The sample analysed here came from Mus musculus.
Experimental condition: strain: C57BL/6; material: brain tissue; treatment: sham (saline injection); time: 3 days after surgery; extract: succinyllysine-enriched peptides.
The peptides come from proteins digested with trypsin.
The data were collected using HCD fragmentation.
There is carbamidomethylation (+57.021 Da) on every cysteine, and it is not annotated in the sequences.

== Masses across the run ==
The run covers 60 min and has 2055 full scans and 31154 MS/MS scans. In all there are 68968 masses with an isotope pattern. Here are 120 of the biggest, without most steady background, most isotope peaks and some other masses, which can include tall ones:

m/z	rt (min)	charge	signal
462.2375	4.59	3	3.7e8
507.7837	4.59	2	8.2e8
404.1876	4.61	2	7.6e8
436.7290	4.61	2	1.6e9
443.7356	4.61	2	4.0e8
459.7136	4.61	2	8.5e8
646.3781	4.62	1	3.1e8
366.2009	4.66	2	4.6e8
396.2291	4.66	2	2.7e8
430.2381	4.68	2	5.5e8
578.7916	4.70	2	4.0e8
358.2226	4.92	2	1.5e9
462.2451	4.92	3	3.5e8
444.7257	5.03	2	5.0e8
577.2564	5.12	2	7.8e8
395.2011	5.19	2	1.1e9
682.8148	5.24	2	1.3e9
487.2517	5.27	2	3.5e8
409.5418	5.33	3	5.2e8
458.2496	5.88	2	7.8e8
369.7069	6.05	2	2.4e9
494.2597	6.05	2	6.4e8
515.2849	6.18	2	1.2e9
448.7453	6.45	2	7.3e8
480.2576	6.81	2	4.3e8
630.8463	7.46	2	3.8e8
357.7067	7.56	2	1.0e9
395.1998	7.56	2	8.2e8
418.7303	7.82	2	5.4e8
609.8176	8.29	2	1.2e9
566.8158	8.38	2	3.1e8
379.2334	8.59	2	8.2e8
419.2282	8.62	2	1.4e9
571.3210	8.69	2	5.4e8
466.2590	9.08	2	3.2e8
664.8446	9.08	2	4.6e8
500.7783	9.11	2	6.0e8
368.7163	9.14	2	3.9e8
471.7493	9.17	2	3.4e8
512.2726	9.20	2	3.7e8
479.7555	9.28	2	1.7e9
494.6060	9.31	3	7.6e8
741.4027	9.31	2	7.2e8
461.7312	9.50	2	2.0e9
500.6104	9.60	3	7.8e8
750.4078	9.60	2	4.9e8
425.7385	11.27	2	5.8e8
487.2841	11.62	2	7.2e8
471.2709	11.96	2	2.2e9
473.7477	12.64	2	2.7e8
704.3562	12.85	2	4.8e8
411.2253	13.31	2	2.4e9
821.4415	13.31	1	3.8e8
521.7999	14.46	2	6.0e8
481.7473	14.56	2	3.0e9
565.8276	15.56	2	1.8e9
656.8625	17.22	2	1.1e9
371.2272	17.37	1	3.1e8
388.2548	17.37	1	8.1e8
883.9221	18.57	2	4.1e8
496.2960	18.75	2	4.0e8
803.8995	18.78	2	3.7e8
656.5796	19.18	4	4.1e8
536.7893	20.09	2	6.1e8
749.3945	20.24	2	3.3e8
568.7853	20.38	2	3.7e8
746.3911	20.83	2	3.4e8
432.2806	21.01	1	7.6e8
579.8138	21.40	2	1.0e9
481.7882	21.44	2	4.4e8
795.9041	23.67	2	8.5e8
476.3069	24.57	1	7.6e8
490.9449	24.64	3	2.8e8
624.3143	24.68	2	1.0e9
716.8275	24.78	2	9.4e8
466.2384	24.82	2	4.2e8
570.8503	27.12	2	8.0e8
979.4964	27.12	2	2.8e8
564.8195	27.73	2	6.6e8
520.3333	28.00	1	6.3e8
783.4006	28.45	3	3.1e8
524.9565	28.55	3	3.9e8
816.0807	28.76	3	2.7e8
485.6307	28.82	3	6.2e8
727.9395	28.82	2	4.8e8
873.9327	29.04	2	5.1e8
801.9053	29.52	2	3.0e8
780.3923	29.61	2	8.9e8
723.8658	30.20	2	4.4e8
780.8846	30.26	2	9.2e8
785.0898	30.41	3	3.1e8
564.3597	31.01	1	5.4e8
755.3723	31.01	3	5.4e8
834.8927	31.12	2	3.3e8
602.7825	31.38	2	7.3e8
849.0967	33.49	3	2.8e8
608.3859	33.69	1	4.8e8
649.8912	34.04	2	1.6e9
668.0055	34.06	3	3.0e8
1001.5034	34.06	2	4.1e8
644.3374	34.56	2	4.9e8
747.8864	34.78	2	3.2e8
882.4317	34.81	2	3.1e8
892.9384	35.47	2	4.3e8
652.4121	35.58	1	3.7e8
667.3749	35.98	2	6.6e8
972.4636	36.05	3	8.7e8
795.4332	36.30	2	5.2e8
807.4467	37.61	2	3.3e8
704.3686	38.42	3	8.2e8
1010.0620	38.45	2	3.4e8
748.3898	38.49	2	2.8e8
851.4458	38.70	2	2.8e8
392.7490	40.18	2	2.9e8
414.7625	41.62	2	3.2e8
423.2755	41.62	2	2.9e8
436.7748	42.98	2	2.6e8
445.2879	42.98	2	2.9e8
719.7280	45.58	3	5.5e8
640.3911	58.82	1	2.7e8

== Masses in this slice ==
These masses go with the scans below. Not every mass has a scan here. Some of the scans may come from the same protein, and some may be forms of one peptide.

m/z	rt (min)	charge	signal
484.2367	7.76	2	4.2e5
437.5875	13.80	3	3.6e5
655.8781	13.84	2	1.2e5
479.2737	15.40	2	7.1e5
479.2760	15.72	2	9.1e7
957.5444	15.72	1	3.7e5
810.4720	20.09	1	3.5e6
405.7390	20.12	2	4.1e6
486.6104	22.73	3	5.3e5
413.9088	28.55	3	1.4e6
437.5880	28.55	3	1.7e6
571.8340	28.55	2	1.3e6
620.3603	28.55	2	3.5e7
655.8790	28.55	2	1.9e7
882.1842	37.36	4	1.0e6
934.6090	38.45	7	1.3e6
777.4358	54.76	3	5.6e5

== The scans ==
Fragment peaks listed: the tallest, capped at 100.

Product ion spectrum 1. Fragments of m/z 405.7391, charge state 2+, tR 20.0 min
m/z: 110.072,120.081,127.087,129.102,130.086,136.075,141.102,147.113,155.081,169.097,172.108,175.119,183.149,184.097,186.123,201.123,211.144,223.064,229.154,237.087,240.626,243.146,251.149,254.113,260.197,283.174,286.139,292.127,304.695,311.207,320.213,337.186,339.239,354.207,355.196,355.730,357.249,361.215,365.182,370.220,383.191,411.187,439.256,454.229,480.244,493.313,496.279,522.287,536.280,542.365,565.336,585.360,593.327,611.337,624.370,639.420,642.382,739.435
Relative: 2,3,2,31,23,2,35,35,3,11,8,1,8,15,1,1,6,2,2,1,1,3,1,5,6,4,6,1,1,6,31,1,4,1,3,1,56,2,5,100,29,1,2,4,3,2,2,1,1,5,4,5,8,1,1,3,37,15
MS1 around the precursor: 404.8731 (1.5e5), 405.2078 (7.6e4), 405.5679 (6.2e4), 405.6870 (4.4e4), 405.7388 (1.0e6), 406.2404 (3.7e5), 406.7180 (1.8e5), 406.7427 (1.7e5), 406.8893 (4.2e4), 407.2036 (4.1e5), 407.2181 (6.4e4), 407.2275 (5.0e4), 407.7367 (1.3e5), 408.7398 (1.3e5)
Interpreted peaks:
- 147.113: y1
- 260.197: y2
- 357.249: y3
- 585.360: y4
- 642.382: y5
- 739.435: y6
- 370.220: y6^2
- 169.097: b2
- 454.229: b4
- 129.102: y1-H2O
- 130.086: y1-NH3
- 339.239: y3-H2O
- 141.102: a2
- 127.087: int. PG-CO
- 155.081: int. PG
- 183.149: int. PL-CO
- 211.144: int. PL
- 286.139: int. GK[Succinyl]
- 383.191: int. PGK[Succinyl]
- 439.256: int. K[Succinyl]PL
- 480.244: int. PGK[Succinyl]P
- 496.279: int. GK[Succinyl]PL
- 593.327: int. PGK[Succinyl]PL
Leading candidate: APGK[Succinyl]PLK (prob. 0.90)
Protein: Aconitate hydratase, mitochondrial (Aco2, Q99KI0)

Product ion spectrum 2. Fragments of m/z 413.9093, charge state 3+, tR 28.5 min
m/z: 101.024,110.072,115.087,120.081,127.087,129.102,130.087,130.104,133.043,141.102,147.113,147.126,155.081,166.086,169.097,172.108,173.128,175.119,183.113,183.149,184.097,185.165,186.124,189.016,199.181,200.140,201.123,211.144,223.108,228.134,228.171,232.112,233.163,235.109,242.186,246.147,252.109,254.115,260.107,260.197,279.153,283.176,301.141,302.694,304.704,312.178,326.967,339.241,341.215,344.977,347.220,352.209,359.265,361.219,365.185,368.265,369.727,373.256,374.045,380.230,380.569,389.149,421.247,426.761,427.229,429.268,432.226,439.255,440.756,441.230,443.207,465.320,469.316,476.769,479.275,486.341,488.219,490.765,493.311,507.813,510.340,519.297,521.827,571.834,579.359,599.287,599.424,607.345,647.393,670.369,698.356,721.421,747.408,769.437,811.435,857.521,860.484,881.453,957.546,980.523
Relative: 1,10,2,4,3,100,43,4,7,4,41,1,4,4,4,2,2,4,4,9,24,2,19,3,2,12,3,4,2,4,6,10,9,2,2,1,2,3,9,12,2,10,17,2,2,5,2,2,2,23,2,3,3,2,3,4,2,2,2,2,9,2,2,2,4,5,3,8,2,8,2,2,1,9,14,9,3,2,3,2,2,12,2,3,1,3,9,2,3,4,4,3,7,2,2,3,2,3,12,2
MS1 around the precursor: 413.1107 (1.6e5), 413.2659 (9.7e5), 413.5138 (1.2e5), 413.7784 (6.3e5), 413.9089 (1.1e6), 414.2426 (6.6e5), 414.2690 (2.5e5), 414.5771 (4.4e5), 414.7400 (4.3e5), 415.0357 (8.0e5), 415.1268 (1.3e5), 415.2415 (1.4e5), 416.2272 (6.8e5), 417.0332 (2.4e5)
Interpreted peaks:
- 147.113: y1
- 260.197: y2
- 359.265: y3
- 519.297: y4
- 747.408: y5
- 860.484: y6
- 957.546: y7
- 479.275: y7^2
- 571.834: y9^2
- 155.081: b2
- 283.176: b3
- 380.230: b4
- 493.311: b5
- 721.421: b6
- 361.219: b6^2
- 881.453: b7
- 441.230: b7^2
- 980.523: b8
- 490.765: b8^2
- 129.102: y1-H2O
- 130.087: y1-NH3
- 242.186: y2-H2O
- 352.209: b6-H2O^2
- 432.226: b7-H2O^2
- 127.087: a2
- 465.320: a5
- 339.241: int. KPL
- 439.255: int. PLK[Succinyl]
- 488.219: int. K[Succinyl]CV
- 599.287: int. PLK[Succinyl]C
- 698.356: int. PLK[Succinyl]CV
- 811.435: int. PLK[Succinyl]CVI
- 133.043: immonium C(cam)
- 130.104: y1-H2O 13C
Leading candidate: PGKPLK[Succinyl]CVIK (prob. 0.90)
Protein: Aconitate hydratase, mitochondrial (Aco2, Q99KI0)

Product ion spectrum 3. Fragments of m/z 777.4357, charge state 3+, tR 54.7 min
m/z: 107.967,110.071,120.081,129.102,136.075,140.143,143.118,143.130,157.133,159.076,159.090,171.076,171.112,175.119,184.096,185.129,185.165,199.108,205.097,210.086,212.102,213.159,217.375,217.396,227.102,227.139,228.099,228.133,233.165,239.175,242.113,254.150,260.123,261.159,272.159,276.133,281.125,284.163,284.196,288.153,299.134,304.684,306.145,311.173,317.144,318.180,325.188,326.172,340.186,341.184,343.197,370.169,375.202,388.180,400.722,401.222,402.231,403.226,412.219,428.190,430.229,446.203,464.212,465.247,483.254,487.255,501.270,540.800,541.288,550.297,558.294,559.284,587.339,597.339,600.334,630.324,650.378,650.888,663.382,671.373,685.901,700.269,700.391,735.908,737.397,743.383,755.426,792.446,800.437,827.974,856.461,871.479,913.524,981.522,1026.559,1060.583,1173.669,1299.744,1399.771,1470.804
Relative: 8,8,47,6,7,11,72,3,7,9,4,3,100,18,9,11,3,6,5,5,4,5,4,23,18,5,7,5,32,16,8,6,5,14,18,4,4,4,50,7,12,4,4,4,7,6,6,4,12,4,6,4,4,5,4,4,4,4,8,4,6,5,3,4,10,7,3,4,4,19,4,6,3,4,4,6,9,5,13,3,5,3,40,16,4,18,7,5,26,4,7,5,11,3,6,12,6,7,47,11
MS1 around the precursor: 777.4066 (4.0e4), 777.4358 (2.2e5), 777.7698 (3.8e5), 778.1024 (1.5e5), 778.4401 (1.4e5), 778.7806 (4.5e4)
Interpreted peaks:
- 175.119: y1
- 403.226: y2
- 550.297: y3
- 663.382: y4
- 800.437: y5
- 400.722: y5^2
- 913.524: y6
- 1060.583: y7
- 1173.669: y8
- 587.339: y8^2
- 1399.771: y10
- 700.391: y10^2
- 1470.804: y11
- 735.908: y11^2
- 792.446: y12^2
- 827.974: y13^2
- 871.479: y14^2
- 171.112: b2
- 284.196: b3
- 143.118: a2
- 157.133: int. AL-CO
- 159.076: int. GT
- 185.129: int. AL
- 185.165: int. VL-CO
- 199.108: int. PE-CO
- 205.097: int. FG
- 213.159: int. VL
- 227.102: int. PE
- 233.165: int. LF-CO
- 242.113: int. TSA-H2O
- 254.150: int. SAL-H2O
- 260.123: int. TSA
- 261.159: int. LF
- 272.159: int. SAL
- 306.145: int. FGT
- 317.144: int. GTSA
- 318.180: int. LFG
- 340.186: int. PEL
- 343.197: int. SALA
- 487.255: int. PELF
- 600.334: int. PELFI
- 737.397: int. PELFIH
- 110.071: immonium H
- 120.081: immonium F
Leading candidate: AVLFGTSALAPELFIHIFK[Succinyl]R (prob. 0.99)
Protein: Sideroflexin-4 (Sfxn4, Q925N1)

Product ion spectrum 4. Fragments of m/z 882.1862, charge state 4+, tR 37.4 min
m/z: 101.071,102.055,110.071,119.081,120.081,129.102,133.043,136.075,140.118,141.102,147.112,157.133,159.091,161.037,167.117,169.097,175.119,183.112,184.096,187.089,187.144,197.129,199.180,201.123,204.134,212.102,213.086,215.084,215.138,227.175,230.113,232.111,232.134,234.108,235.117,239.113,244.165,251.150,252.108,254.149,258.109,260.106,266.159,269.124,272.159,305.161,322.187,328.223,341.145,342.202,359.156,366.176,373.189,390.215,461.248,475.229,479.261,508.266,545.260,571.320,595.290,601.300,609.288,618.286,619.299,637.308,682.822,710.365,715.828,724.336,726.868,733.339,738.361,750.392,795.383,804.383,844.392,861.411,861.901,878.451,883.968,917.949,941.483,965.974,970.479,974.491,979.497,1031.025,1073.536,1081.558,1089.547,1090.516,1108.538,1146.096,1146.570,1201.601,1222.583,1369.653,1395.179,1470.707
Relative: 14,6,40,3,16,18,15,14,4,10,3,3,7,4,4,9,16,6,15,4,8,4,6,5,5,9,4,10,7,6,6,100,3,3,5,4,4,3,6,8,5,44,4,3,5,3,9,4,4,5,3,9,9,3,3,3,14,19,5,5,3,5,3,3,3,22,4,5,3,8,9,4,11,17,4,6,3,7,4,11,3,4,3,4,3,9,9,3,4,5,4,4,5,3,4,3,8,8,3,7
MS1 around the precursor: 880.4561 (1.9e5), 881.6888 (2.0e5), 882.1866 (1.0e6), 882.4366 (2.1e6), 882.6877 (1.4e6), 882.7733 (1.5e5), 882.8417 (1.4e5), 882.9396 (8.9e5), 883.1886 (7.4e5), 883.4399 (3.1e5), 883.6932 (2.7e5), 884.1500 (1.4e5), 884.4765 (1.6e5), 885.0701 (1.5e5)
Interpreted peaks:
- 175.119: y1
- 322.187: y2
- 508.266: y3
- 637.308: y4
- 750.392: y5
- 878.451: y6
- 979.497: y7
- 1108.538: y8
- 1222.583: y9
- 1369.653: y10
- 1470.707: y11
- 804.383: y12^2
- 861.411: y13^2
- 917.949: y14^2
- 974.491: y15^2
- 1031.025: y16^2
- 1081.558: y17^2
- 1089.547: y26^3
- 260.106: b2
- 373.189: b3
- 601.300: b4
- 738.361: b5
- 475.229: b7^2
- 618.286: b10^2
- 682.822: b11^2
- 733.339: b12^2
- 305.161: y2-NH3
- 619.299: y4-H2O
- 795.383: y12-H2O^2
- 965.974: y15-NH3^2
- 1201.601: y19-NH3^2
- 545.260: b9-H2O^2
- 609.288: b10-H2O^2
- 724.336: b12-H2O^2
- 133.043: a1
- 232.111: a2
- 710.365: a5
- 187.144: int. TI-CO
- 197.129: int. TI-H2O
- 199.180: int. IL-CO
- 212.102: int. PN
- 215.138: int. TI
- 227.175: int. IL
- 230.113: int. TQ
- 235.117: int. HP
- 239.113: int. HT
- 252.108: int. NH
- 258.109: int. QE
- 269.124: int. PNG
- 328.223: int. TIL
- 341.145: int. TQE-H2O
- 342.202: int. IK[Succinyl]
- 359.156: int. TQE
- 366.176: int. K[Succinyl]H
- 479.261: int. IK[Succinyl]H
- 101.071: immonium Q
- 102.055: immonium E
- 110.071: immonium H
- 120.081: immonium F
- 159.091: immonium W
Leading candidate: CVIK[Succinyl]HPNGTQETILLNHTFNETQIEWFR (prob. 0.99)
Protein: Aconitate hydratase, mitochondrial (Aco2, Q99KI0)

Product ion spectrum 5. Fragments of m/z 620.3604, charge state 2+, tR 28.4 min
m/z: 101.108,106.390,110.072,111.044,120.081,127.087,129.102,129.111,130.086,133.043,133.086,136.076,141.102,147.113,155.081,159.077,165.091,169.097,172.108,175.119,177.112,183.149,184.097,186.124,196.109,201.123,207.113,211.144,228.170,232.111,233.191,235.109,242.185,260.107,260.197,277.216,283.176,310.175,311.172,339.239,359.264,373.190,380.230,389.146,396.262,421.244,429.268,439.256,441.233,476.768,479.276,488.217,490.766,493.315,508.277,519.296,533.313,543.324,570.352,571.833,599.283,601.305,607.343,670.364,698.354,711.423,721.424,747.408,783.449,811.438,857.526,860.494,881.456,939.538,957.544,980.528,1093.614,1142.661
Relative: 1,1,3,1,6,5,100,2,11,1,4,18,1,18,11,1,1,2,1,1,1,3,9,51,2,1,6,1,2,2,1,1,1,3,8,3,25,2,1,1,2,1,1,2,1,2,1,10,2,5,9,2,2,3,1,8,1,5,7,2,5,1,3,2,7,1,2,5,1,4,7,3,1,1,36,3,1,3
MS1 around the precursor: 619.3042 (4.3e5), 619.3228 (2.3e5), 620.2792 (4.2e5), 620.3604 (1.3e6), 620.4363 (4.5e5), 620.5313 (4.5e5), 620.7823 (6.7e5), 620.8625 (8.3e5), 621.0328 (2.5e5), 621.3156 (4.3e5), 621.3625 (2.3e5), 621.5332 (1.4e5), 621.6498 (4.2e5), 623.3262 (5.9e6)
Same neutral mass as scan 2, in a different charge state and at about the same time. Recurring here: that scan's y2, y3, y4, y5, y6, y7, y7^2 and y9^2.
Interpreted peaks:
- 147.113: y1
- 260.197: y2
- 359.264: y3
- 519.296: y4
- 747.408: y5
- 860.494: y6
- 957.544: y7
- 479.276: y7^2
- 543.324: y8^2
- 1142.661: y9
- 571.833: y9^2
- 155.081: b2
- 283.176: b3
- 380.230: b4
- 493.315: b5
- 721.424: b6
- 881.456: b7
- 441.233: b7^2
- 980.528: b8
- 490.766: b8^2
- 1093.614: b9
- 129.102: y1-H2O
- 130.086: y1-NH3
- 242.185: y2-H2O
- 127.087: a2
- 339.239: int. KPL
- 373.190: int. CVI
- 396.262: int. GKPL
- 439.256: int. PLK[Succinyl]
- 488.217: int. K[Succinyl]CV
- 599.283: int. PLK[Succinyl]C
- 601.305: int. LK[Succinyl]CV
- 698.354: int. PLK[Succinyl]CV
- 811.438: int. PLK[Succinyl]CVI
- 101.108: immonium K
- 133.043: immonium C(cam)
Leading candidate: PGKPLK[Succinyl]CVIK (prob. 0.90)
Protein: Aconitate hydratase, mitochondrial (Aco2, Q99KI0)

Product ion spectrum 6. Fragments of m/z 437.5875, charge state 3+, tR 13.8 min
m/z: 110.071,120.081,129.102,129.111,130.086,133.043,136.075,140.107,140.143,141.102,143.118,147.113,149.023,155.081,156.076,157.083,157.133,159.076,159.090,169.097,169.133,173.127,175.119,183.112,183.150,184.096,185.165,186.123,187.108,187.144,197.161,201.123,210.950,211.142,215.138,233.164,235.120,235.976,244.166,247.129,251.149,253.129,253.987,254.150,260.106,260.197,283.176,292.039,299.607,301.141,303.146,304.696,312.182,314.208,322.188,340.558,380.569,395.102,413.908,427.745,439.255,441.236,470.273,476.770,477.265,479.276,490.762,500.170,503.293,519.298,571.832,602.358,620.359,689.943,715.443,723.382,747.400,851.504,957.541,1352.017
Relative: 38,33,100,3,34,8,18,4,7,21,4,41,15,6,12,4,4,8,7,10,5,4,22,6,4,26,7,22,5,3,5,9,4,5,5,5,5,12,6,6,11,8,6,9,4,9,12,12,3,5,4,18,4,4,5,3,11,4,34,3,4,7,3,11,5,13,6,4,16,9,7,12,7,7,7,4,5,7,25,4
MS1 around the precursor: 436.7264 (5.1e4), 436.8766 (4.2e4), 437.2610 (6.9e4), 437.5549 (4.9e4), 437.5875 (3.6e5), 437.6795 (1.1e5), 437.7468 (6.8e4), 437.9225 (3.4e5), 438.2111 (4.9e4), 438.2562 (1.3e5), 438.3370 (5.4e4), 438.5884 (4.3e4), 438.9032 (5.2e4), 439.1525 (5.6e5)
Compared with scan 5, the neutral mass is about 71.03 Da heavier. The peaks in common include that scan's y1, y2, y4, y5, y7, y7^2 and y9^2.
Interpreted peaks:
- 147.113: y1
- 260.197: y2
- 519.298: y4
- 747.400: y5
- 957.541: y7
- 479.276: y7^2
- 571.832: y9^2
- 620.359: y10^2
- 413.908: y10^3
- 169.097: b2
- 129.102: y1-H2O
- 130.086: y1-NH3
- 141.102: a2
- 283.176: int. PGK
- 439.255: int. PLK[Succinyl]
- 133.043: immonium C(cam)
Leading candidate: APGKPLK[Succinyl]CVIK (prob. 0.90)
Protein: Aconitate hydratase, mitochondrial (Aco2, Q99KI0)

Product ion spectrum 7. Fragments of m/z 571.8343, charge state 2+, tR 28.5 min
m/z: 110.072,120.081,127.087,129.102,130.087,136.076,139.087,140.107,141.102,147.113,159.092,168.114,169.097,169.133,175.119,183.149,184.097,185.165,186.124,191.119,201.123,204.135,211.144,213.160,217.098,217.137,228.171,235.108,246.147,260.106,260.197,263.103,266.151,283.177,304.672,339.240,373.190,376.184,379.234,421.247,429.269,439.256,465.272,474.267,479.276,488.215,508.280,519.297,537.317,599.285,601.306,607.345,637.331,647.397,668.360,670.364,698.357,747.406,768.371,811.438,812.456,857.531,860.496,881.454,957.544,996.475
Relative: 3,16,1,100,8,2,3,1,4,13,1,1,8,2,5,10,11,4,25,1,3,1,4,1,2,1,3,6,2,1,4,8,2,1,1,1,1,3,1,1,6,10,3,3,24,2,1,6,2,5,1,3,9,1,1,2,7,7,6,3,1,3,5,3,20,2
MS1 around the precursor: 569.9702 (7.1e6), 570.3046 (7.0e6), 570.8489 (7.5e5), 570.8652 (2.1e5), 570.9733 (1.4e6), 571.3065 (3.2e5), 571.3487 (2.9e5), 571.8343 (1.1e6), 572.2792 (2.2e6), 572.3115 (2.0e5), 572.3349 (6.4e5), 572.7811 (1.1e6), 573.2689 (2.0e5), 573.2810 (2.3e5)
Against scan 2, this peptide measures about 97.05 Da lighter. The two peak together, so the shorter may have broken off the longer in the ion source. The peaks in common include that scan's y1, y2, y4, y5, y6, y7 and y7^2. Moved by the same mass: scan 2's b3 to 186.124 (b2 here), b4 to 283.177 (b3 here).
Interpreted peaks:
- 147.113: y1
- 260.197: y2
- 519.297: y4
- 747.406: y5
- 860.496: y6
- 957.544: y7
- 479.276: y7^2
- 186.124: b2
- 283.177: b3
- 129.102: y1-H2O
- 130.087: y1-NH3
- 168.114: b2-H2O
- 169.097: b2-NH3
- 266.151: b3-NH3
- 379.234: b4-NH3
- 607.345: b5-NH3
- 339.240: int. KPL
- 373.190: int. CVI
- 439.256: int. PLK[Succinyl]
- 488.215: int. K[Succinyl]CV
- 599.285: int. PLK[Succinyl]C
- 601.306: int. LK[Succinyl]CV
- 698.357: int. PLK[Succinyl]CV
- 811.438: int. PLK[Succinyl]CVI
Leading candidate: GKPLK[Succinyl]CVIK (prob. 0.90)
Protein: Aconitate hydratase, mitochondrial (Aco2, Q99KI0)

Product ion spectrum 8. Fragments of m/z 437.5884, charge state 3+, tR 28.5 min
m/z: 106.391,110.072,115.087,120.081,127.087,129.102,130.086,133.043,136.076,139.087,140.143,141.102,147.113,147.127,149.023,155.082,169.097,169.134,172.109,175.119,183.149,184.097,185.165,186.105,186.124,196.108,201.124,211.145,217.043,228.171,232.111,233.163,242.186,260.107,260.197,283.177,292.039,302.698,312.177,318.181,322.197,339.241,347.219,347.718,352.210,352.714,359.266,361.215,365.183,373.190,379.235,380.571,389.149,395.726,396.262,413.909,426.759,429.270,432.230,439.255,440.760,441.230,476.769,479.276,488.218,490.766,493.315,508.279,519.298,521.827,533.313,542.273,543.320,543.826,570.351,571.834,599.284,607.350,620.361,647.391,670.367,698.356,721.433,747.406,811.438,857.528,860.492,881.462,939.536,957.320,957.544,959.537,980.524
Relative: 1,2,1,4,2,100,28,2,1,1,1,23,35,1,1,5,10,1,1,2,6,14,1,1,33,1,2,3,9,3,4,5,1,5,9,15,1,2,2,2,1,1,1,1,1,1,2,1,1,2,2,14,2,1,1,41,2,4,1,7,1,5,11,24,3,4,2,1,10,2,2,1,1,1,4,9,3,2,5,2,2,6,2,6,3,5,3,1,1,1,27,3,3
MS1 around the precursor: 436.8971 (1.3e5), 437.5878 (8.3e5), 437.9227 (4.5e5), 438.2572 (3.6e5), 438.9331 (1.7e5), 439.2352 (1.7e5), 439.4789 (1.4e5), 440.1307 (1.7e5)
Same precursor as scan 6, but 15 min later. The peaks in common include scan 6's y2, y4, y5, y7, y7^2, y9^2, y10^2 and y10^3.
Interpreted peaks:
- 147.113: y1
- 260.197: y2
- 359.266: y3
- 519.298: y4
- 747.406: y5
- 860.492: y6
- 957.544: y7
- 479.276: y7^2
- 543.320: y8^2
- 571.834: y9^2
- 620.361: y10^2
- 413.909: y10^3
- 169.097: b2
- 129.102: y1-H2O
- 130.086: y1-NH3
- 242.186: y2-H2O
- 141.102: a2
- 283.177: int. PGK
- 339.241: int. KPL
- 373.190: int. CVI
- 396.262: int. GKPL
- 439.255: int. PLK[Succinyl]
- 488.218: int. K[Succinyl]CV
- 493.315: int. PGKPL
- 599.284: int. PLK[Succinyl]C
- 698.356: int. PLK[Succinyl]CV
- 811.438: int. PLK[Succinyl]CVI
- 133.043: immonium C(cam)
- 543.826: y8^2 13C
Leading candidate: APGKPLK[Succinyl]CVIK (prob. 0.90)
Protein: Aconitate hydratase, mitochondrial (Aco2, Q99KI0)

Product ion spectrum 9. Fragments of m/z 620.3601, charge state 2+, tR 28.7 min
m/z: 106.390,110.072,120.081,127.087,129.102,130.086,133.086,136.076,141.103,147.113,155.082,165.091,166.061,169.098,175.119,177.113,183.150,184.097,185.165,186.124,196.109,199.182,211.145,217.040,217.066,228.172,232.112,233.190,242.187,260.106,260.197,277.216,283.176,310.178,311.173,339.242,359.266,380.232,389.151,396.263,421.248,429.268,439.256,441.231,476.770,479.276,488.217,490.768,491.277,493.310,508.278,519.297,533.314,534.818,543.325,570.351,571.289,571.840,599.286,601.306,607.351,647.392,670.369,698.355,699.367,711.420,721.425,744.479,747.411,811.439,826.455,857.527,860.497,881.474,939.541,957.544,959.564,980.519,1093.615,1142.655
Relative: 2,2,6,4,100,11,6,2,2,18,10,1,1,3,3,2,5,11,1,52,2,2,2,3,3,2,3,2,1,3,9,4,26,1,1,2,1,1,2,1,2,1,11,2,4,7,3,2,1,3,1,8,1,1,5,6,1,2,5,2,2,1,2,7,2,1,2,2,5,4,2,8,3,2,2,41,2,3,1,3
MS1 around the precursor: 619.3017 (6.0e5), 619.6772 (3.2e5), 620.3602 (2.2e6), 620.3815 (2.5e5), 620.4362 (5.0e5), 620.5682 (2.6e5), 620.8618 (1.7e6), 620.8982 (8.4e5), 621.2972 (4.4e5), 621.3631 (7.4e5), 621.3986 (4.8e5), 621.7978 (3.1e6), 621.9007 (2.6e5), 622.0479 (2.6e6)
The same neutral mass as scan 2, at another charge and at about the same time. The peaks in common include that scan's y2, y3, y4, y5, y6, y7, y7^2 and y9^2.
Interpreted peaks:
- 147.113: y1
- 260.197: y2
- 359.266: y3
- 519.297: y4
- 747.411: y5
- 860.497: y6
- 957.544: y7
- 479.276: y7^2
- 543.325: y8^2
- 1142.655: y9
- 571.840: y9^2
- 155.082: b2
- 283.176: b3
- 380.232: b4
- 493.310: b5
- 721.425: b6
- 441.231: b7^2
- 980.519: b8
- 490.768: b8^2
- 1093.615: b9
- 129.102: y1-H2O
- 130.086: y1-NH3
- 242.187: y2-H2O
- 534.818: y8-NH3^2
- 127.087: a2
- 339.242: int. KPL
- 396.263: int. GKPL
- 439.256: int. PLK[Succinyl]
- 488.217: int. K[Succinyl]CV
- 599.286: int. PLK[Succinyl]C
- 601.306: int. LK[Succinyl]CV
- 698.355: int. PLK[Succinyl]CV
- 811.439: int. PLK[Succinyl]CVI
Leading candidate: PGKPLK[Succinyl]CVIK (prob. 0.90)
Protein: Aconitate hydratase, mitochondrial (Aco2, Q99KI0)

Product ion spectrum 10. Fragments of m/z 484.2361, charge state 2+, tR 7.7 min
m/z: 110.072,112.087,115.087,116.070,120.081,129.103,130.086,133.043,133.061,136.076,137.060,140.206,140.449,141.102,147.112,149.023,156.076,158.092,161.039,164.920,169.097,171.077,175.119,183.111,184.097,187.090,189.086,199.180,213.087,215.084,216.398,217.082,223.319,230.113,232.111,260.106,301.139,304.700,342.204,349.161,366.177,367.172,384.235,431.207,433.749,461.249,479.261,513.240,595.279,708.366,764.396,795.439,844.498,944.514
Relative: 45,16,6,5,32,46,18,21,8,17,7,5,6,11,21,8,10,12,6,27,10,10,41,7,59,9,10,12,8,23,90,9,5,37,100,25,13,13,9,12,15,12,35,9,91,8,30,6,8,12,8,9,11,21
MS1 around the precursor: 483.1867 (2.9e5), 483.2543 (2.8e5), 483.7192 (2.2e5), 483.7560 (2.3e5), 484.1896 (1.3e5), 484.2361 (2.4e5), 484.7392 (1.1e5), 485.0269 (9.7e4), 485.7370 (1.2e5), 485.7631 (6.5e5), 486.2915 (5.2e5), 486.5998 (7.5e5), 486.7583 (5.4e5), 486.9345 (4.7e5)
Interpreted peaks:
- 133.061: y1
- 230.113: y2
- 367.172: y3
- 595.279: y4
- 708.366: y5
- 260.106: b2
- 213.087: y2-NH3
- 349.161: y3-H2O
- 133.043: a1
- 232.111: a2
- 479.261: int. IK[Succinyl]H
- 110.072: immonium H
Leading candidate: CVIK[Succinyl]HPN (prob. 0.75)
Protein: Aconitate hydratase, mitochondrial (Aco2, Q99KI0), if the peptide is right

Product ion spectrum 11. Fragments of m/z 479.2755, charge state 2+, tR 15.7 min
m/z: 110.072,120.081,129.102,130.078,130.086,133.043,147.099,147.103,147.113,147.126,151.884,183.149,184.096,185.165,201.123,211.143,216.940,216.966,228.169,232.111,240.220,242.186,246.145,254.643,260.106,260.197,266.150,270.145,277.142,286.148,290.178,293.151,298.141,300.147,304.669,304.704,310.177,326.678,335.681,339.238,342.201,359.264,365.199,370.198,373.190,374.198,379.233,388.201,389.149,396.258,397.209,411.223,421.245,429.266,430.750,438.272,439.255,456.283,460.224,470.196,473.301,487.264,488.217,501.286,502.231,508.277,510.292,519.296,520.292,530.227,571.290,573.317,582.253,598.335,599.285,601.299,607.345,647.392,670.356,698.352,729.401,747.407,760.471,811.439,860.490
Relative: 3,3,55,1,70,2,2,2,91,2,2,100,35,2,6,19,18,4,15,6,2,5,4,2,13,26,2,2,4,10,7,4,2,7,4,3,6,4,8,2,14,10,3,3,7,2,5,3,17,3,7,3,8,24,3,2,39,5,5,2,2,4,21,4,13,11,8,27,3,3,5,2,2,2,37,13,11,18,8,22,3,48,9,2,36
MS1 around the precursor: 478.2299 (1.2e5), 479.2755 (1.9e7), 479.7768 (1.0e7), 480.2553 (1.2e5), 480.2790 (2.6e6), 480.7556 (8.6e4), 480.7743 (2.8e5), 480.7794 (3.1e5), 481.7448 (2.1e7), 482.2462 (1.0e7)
Relative to scan 7, the neutral mass is about 185.12 Da lighter. Shared peaks include scan 7's y1, y2, y4, y5 and y6.
Interpreted peaks:
- 147.113: y1
- 260.197: y2
- 359.264: y3
- 519.296: y4
- 747.407: y5
- 860.490: y6
- 430.750: y6^2
- 211.143: b2
- 439.255: b3
- 599.285: b4
- 300.147: b4^2
- 698.352: b5
- 811.439: b6
- 129.102: y1-H2O
- 130.086: y1-NH3
- 242.186: y2-H2O
- 501.286: y4-H2O
- 421.245: b3-H2O
- 582.253: b4-NH3
- 183.149: a2
- 571.290: a4
- 670.356: a5
- 232.111: int. CV-CO
- 260.106: int. CV
- 342.201: int. LK[Succinyl]
- 373.190: int. CVI
- 389.149: int. K[Succinyl]C
- 488.217: int. K[Succinyl]CV
- 502.231: int. LK[Succinyl]C
- 601.299: int. LK[Succinyl]CV
- 133.043: immonium C(cam)
Leading candidate: PLK[Succinyl]CVIK (prob. 0.90)
Protein: Aconitate hydratase, mitochondrial (Aco2, Q99KI0)

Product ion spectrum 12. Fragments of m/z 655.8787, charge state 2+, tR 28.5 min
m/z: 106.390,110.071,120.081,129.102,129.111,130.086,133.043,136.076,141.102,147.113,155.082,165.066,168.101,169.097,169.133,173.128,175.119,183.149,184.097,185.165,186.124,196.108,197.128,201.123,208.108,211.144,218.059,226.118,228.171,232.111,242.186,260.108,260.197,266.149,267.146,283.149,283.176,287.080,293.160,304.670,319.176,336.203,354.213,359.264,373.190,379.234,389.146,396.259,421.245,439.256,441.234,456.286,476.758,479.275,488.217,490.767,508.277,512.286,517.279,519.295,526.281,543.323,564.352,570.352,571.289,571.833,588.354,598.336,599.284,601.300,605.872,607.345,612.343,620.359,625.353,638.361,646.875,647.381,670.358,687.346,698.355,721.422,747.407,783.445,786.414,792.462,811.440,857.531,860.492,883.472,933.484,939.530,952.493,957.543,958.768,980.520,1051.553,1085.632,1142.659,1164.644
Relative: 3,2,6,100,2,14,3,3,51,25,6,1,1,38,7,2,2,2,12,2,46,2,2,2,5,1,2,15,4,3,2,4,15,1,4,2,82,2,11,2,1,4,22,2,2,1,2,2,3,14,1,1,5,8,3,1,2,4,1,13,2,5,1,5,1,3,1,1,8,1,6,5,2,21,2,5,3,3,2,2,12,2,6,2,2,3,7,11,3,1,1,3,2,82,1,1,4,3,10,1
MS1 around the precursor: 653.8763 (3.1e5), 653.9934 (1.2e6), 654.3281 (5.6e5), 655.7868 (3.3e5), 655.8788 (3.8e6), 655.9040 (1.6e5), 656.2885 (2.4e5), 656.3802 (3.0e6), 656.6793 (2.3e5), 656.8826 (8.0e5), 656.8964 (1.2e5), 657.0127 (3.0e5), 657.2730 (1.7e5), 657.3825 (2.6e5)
The same neutral mass as scan 8, in a different charge state and at about the same time. Recurring here: that scan's y4, y5, y6, y7, y7^2, y8^2, y9^2 and y10^2.
Interpreted peaks:
- 147.113: y1
- 260.197: y2
- 359.264: y3
- 519.295: y4
- 747.407: y5
- 860.492: y6
- 957.543: y7
- 479.275: y7^2
- 1085.632: y8
- 543.323: y8^2
- 1142.659: y9
- 571.833: y9^2
- 620.359: y10^2
- 169.097: b2
- 226.118: b3
- 354.213: b4
- 564.352: b6
- 792.462: b7
- 952.493: b8
- 1051.553: b9
- 526.281: b9^2
- 1164.644: b10
- 129.102: y1-H2O
- 130.086: y1-NH3
- 242.186: y2-H2O
- 208.108: b3-H2O
- 336.203: b4-H2O
- 517.279: b9-H2O^2
- 141.102: a2
- 646.875: prec-H2O^2
- 155.082: int. PG
- 183.149: int. PL-CO
- 186.124: int. GK
- 211.144: int. PL
- 232.111: int. CV-CO
- 260.108: int. CV
- 283.176: int. PGK
- 373.190: int. CVI
- 389.146: int. K[Succinyl]C
- 396.259: int. GKPL
- 439.256: int. PLK[Succinyl]
- 488.217: int. K[Succinyl]CV
- 599.284: int. PLK[Succinyl]C
- 601.300: int. LK[Succinyl]CV
- 698.355: int. PLK[Succinyl]CV
- 721.422: int. PGKPLK[Succinyl]
- 811.440: int. PLK[Succinyl]CVI
- 133.043: immonium C(cam)
- 647.381: prec-H2O^2 13C
Leading candidate: APGKPLK[Succinyl]CVIK (prob. 0.90)
Protein: Aconitate hydratase, mitochondrial (Aco2, Q99KI0)

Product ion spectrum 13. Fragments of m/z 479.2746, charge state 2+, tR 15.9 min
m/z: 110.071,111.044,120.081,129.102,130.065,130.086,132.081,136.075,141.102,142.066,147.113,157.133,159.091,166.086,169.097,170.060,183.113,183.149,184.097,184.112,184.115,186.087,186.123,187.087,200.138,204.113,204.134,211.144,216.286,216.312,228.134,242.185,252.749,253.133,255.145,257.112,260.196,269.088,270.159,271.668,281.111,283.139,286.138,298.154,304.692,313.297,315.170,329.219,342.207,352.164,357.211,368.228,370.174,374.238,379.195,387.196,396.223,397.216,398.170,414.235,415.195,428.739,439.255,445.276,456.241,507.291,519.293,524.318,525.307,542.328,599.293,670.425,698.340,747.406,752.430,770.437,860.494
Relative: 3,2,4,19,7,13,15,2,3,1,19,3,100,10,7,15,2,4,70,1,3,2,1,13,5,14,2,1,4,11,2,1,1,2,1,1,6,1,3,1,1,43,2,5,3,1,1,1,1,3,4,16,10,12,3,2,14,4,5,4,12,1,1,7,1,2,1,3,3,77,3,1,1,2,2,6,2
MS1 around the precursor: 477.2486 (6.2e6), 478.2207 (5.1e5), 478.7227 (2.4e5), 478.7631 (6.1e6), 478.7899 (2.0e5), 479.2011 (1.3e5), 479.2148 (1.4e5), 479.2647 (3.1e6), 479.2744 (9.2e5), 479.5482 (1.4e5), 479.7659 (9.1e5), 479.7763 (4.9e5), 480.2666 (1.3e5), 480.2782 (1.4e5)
Interpreted peaks:
- 147.113: y1
- 260.196: y2
- 519.293: y4
- 747.406: y5
- 860.494: y6
- 211.144: b2
- 439.255: b3
- 129.102: y1-H2O
- 130.086: y1-NH3
- 242.185: y2-H2O
- 397.216: b6-H2O^2
- 183.149: a2
Leading candidate: PLK[Succinyl]CVIK (prob. 0.40)
Protein: Aconitate hydratase, mitochondrial (Aco2, Q99KI0), if the peptide is right

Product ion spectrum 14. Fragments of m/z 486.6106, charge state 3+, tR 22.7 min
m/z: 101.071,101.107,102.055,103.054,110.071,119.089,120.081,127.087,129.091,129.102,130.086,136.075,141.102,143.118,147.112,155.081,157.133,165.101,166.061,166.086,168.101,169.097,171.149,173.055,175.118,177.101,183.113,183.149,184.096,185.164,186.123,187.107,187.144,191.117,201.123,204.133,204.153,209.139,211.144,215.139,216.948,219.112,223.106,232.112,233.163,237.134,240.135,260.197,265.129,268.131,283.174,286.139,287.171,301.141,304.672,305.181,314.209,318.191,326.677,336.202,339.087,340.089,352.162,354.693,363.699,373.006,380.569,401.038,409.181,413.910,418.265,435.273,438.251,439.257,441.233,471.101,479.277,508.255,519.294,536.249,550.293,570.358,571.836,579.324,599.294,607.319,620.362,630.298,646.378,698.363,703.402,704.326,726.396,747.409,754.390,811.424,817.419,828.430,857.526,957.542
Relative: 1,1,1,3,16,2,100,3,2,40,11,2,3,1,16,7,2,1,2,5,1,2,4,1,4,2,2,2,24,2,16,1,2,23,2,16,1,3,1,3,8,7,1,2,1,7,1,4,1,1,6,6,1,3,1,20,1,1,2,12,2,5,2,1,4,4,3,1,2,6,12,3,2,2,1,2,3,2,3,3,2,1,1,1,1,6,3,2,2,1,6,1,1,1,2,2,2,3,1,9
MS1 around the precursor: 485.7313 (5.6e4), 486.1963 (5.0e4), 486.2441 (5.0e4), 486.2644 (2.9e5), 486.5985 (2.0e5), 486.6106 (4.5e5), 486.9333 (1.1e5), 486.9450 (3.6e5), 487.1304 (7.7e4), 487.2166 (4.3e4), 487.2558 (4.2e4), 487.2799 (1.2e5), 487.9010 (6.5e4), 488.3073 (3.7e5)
Relative to scan 8, this peptide measures about 147.07 Da heavier. Recurring here: scan 8's y2, y4, y5, y7, y7^2, y9^2, y10^2 and y10^3.
Interpreted peaks:
- 147.112: y1
- 260.197: y2
- 519.294: y4
- 747.409: y5
- 957.542: y7
- 479.277: y7^2
- 571.836: y9^2
- 620.362: y10^2
- 413.910: y10^3
- 219.112: b2
- 550.293: b9^2
- 129.102: y1-H2O
- 130.086: y1-NH3
- 191.117: a2
- 283.174: int. PGK
- 439.257: int. PLK[Succinyl]
- 101.107: immonium K
- 120.081: immonium F
Leading candidate: FAPGKPLK[Succinyl]CVIK (prob. 0.75)
Protein: Aconitate hydratase, mitochondrial (Aco2, Q99KI0), if the peptide is right

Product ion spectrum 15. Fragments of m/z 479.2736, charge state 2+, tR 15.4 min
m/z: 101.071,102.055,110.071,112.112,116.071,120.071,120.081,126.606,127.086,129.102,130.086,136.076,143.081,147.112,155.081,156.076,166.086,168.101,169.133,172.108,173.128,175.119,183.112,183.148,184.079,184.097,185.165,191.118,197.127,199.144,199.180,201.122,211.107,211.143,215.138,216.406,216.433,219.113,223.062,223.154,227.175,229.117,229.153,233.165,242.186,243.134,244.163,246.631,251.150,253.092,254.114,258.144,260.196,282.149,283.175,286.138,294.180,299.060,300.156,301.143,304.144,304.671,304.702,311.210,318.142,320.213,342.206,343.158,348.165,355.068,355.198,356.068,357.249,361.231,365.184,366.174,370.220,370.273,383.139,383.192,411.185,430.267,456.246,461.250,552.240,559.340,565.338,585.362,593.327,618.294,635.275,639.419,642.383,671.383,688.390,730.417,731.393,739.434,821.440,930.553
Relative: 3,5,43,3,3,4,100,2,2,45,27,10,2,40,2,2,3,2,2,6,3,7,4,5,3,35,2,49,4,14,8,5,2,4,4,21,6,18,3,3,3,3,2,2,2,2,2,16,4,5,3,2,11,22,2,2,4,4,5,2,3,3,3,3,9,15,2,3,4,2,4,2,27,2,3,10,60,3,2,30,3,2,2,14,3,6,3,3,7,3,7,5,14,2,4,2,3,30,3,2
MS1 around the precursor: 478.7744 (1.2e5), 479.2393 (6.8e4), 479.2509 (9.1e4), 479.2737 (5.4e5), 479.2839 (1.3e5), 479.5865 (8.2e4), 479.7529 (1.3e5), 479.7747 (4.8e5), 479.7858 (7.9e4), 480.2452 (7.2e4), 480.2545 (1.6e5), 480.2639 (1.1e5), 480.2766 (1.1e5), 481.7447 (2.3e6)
Against scan 1, this peptide measures about 147.07 Da heavier. The peaks in common include scan 1's y1, y2, y3, y4, y5, y6 and y6^2.
Interpreted peaks:
- 147.112: y1
- 260.196: y2
- 357.249: y3
- 585.362: y4
- 642.383: y5
- 739.434: y6
- 370.220: y6^2
- 219.113: b2
- 129.102: y1-H2O
- 130.086: y1-NH3
- 242.186: y2-H2O
- 191.118: a2
- 127.086: int. PG-CO
- 155.081: int. PG
- 183.148: int. PL-CO
- 211.143: int. PL
- 258.144: int. GK[Succinyl]-CO
- 286.138: int. GK[Succinyl]
- 383.192: int. PGK[Succinyl]
- 593.327: int. PGK[Succinyl]PL
- 120.081: immonium F
Leading candidate: FAPGK[Succinyl]PLK (prob. 0.90)
Protein: Aconitate hydratase, mitochondrial (Aco2, Q99KI0)

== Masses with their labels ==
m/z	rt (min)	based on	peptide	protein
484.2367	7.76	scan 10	CVIK[Succinyl]HPN (uncertain)	Aco2, if the peptide is right
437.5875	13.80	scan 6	APGKPLK[Succinyl]CVIK	Aco2
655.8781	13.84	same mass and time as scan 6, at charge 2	APGKPLK[Succinyl]CVIK	Aco2
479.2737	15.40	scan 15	FAPGK[Succinyl]PLK	Aco2
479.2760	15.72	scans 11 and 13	PLK[Succinyl]CVIK	Aco2
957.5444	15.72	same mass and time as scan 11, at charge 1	PLK[Succinyl]CVIK	Aco2
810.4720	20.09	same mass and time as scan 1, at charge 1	APGK[Succinyl]PLK	Aco2
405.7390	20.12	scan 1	APGK[Succinyl]PLK	Aco2
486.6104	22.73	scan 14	FAPGKPLK[Succinyl]CVIK (uncertain)	Aco2, if the peptide is right
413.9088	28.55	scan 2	PGKPLK[Succinyl]CVIK	Aco2
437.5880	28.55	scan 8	APGKPLK[Succinyl]CVIK	Aco2
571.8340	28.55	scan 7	GKPLK[Succinyl]CVIK	Aco2
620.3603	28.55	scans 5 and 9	PGKPLK[Succinyl]CVIK	Aco2
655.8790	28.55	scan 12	APGKPLK[Succinyl]CVIK	Aco2
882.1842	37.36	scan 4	CVIK[Succinyl]HPNGTQETILLNHTFNETQIEWFR	Aco2
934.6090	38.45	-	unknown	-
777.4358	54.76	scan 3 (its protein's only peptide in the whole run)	AVLFGTSALAPELFIHIFK[Succinyl]R	Sfxn4 (rests on one peptide)

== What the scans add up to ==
- Scans 1, 2, 4, 5, 6, 7, 8, 9, 11, 12 and 15: 7 peptides of Aconitate hydratase, mitochondrial (Aco2, Q99KI0). These scans cover residues 732-767 of its 780 residues. Scans 10, 13 and 14 may belong here too.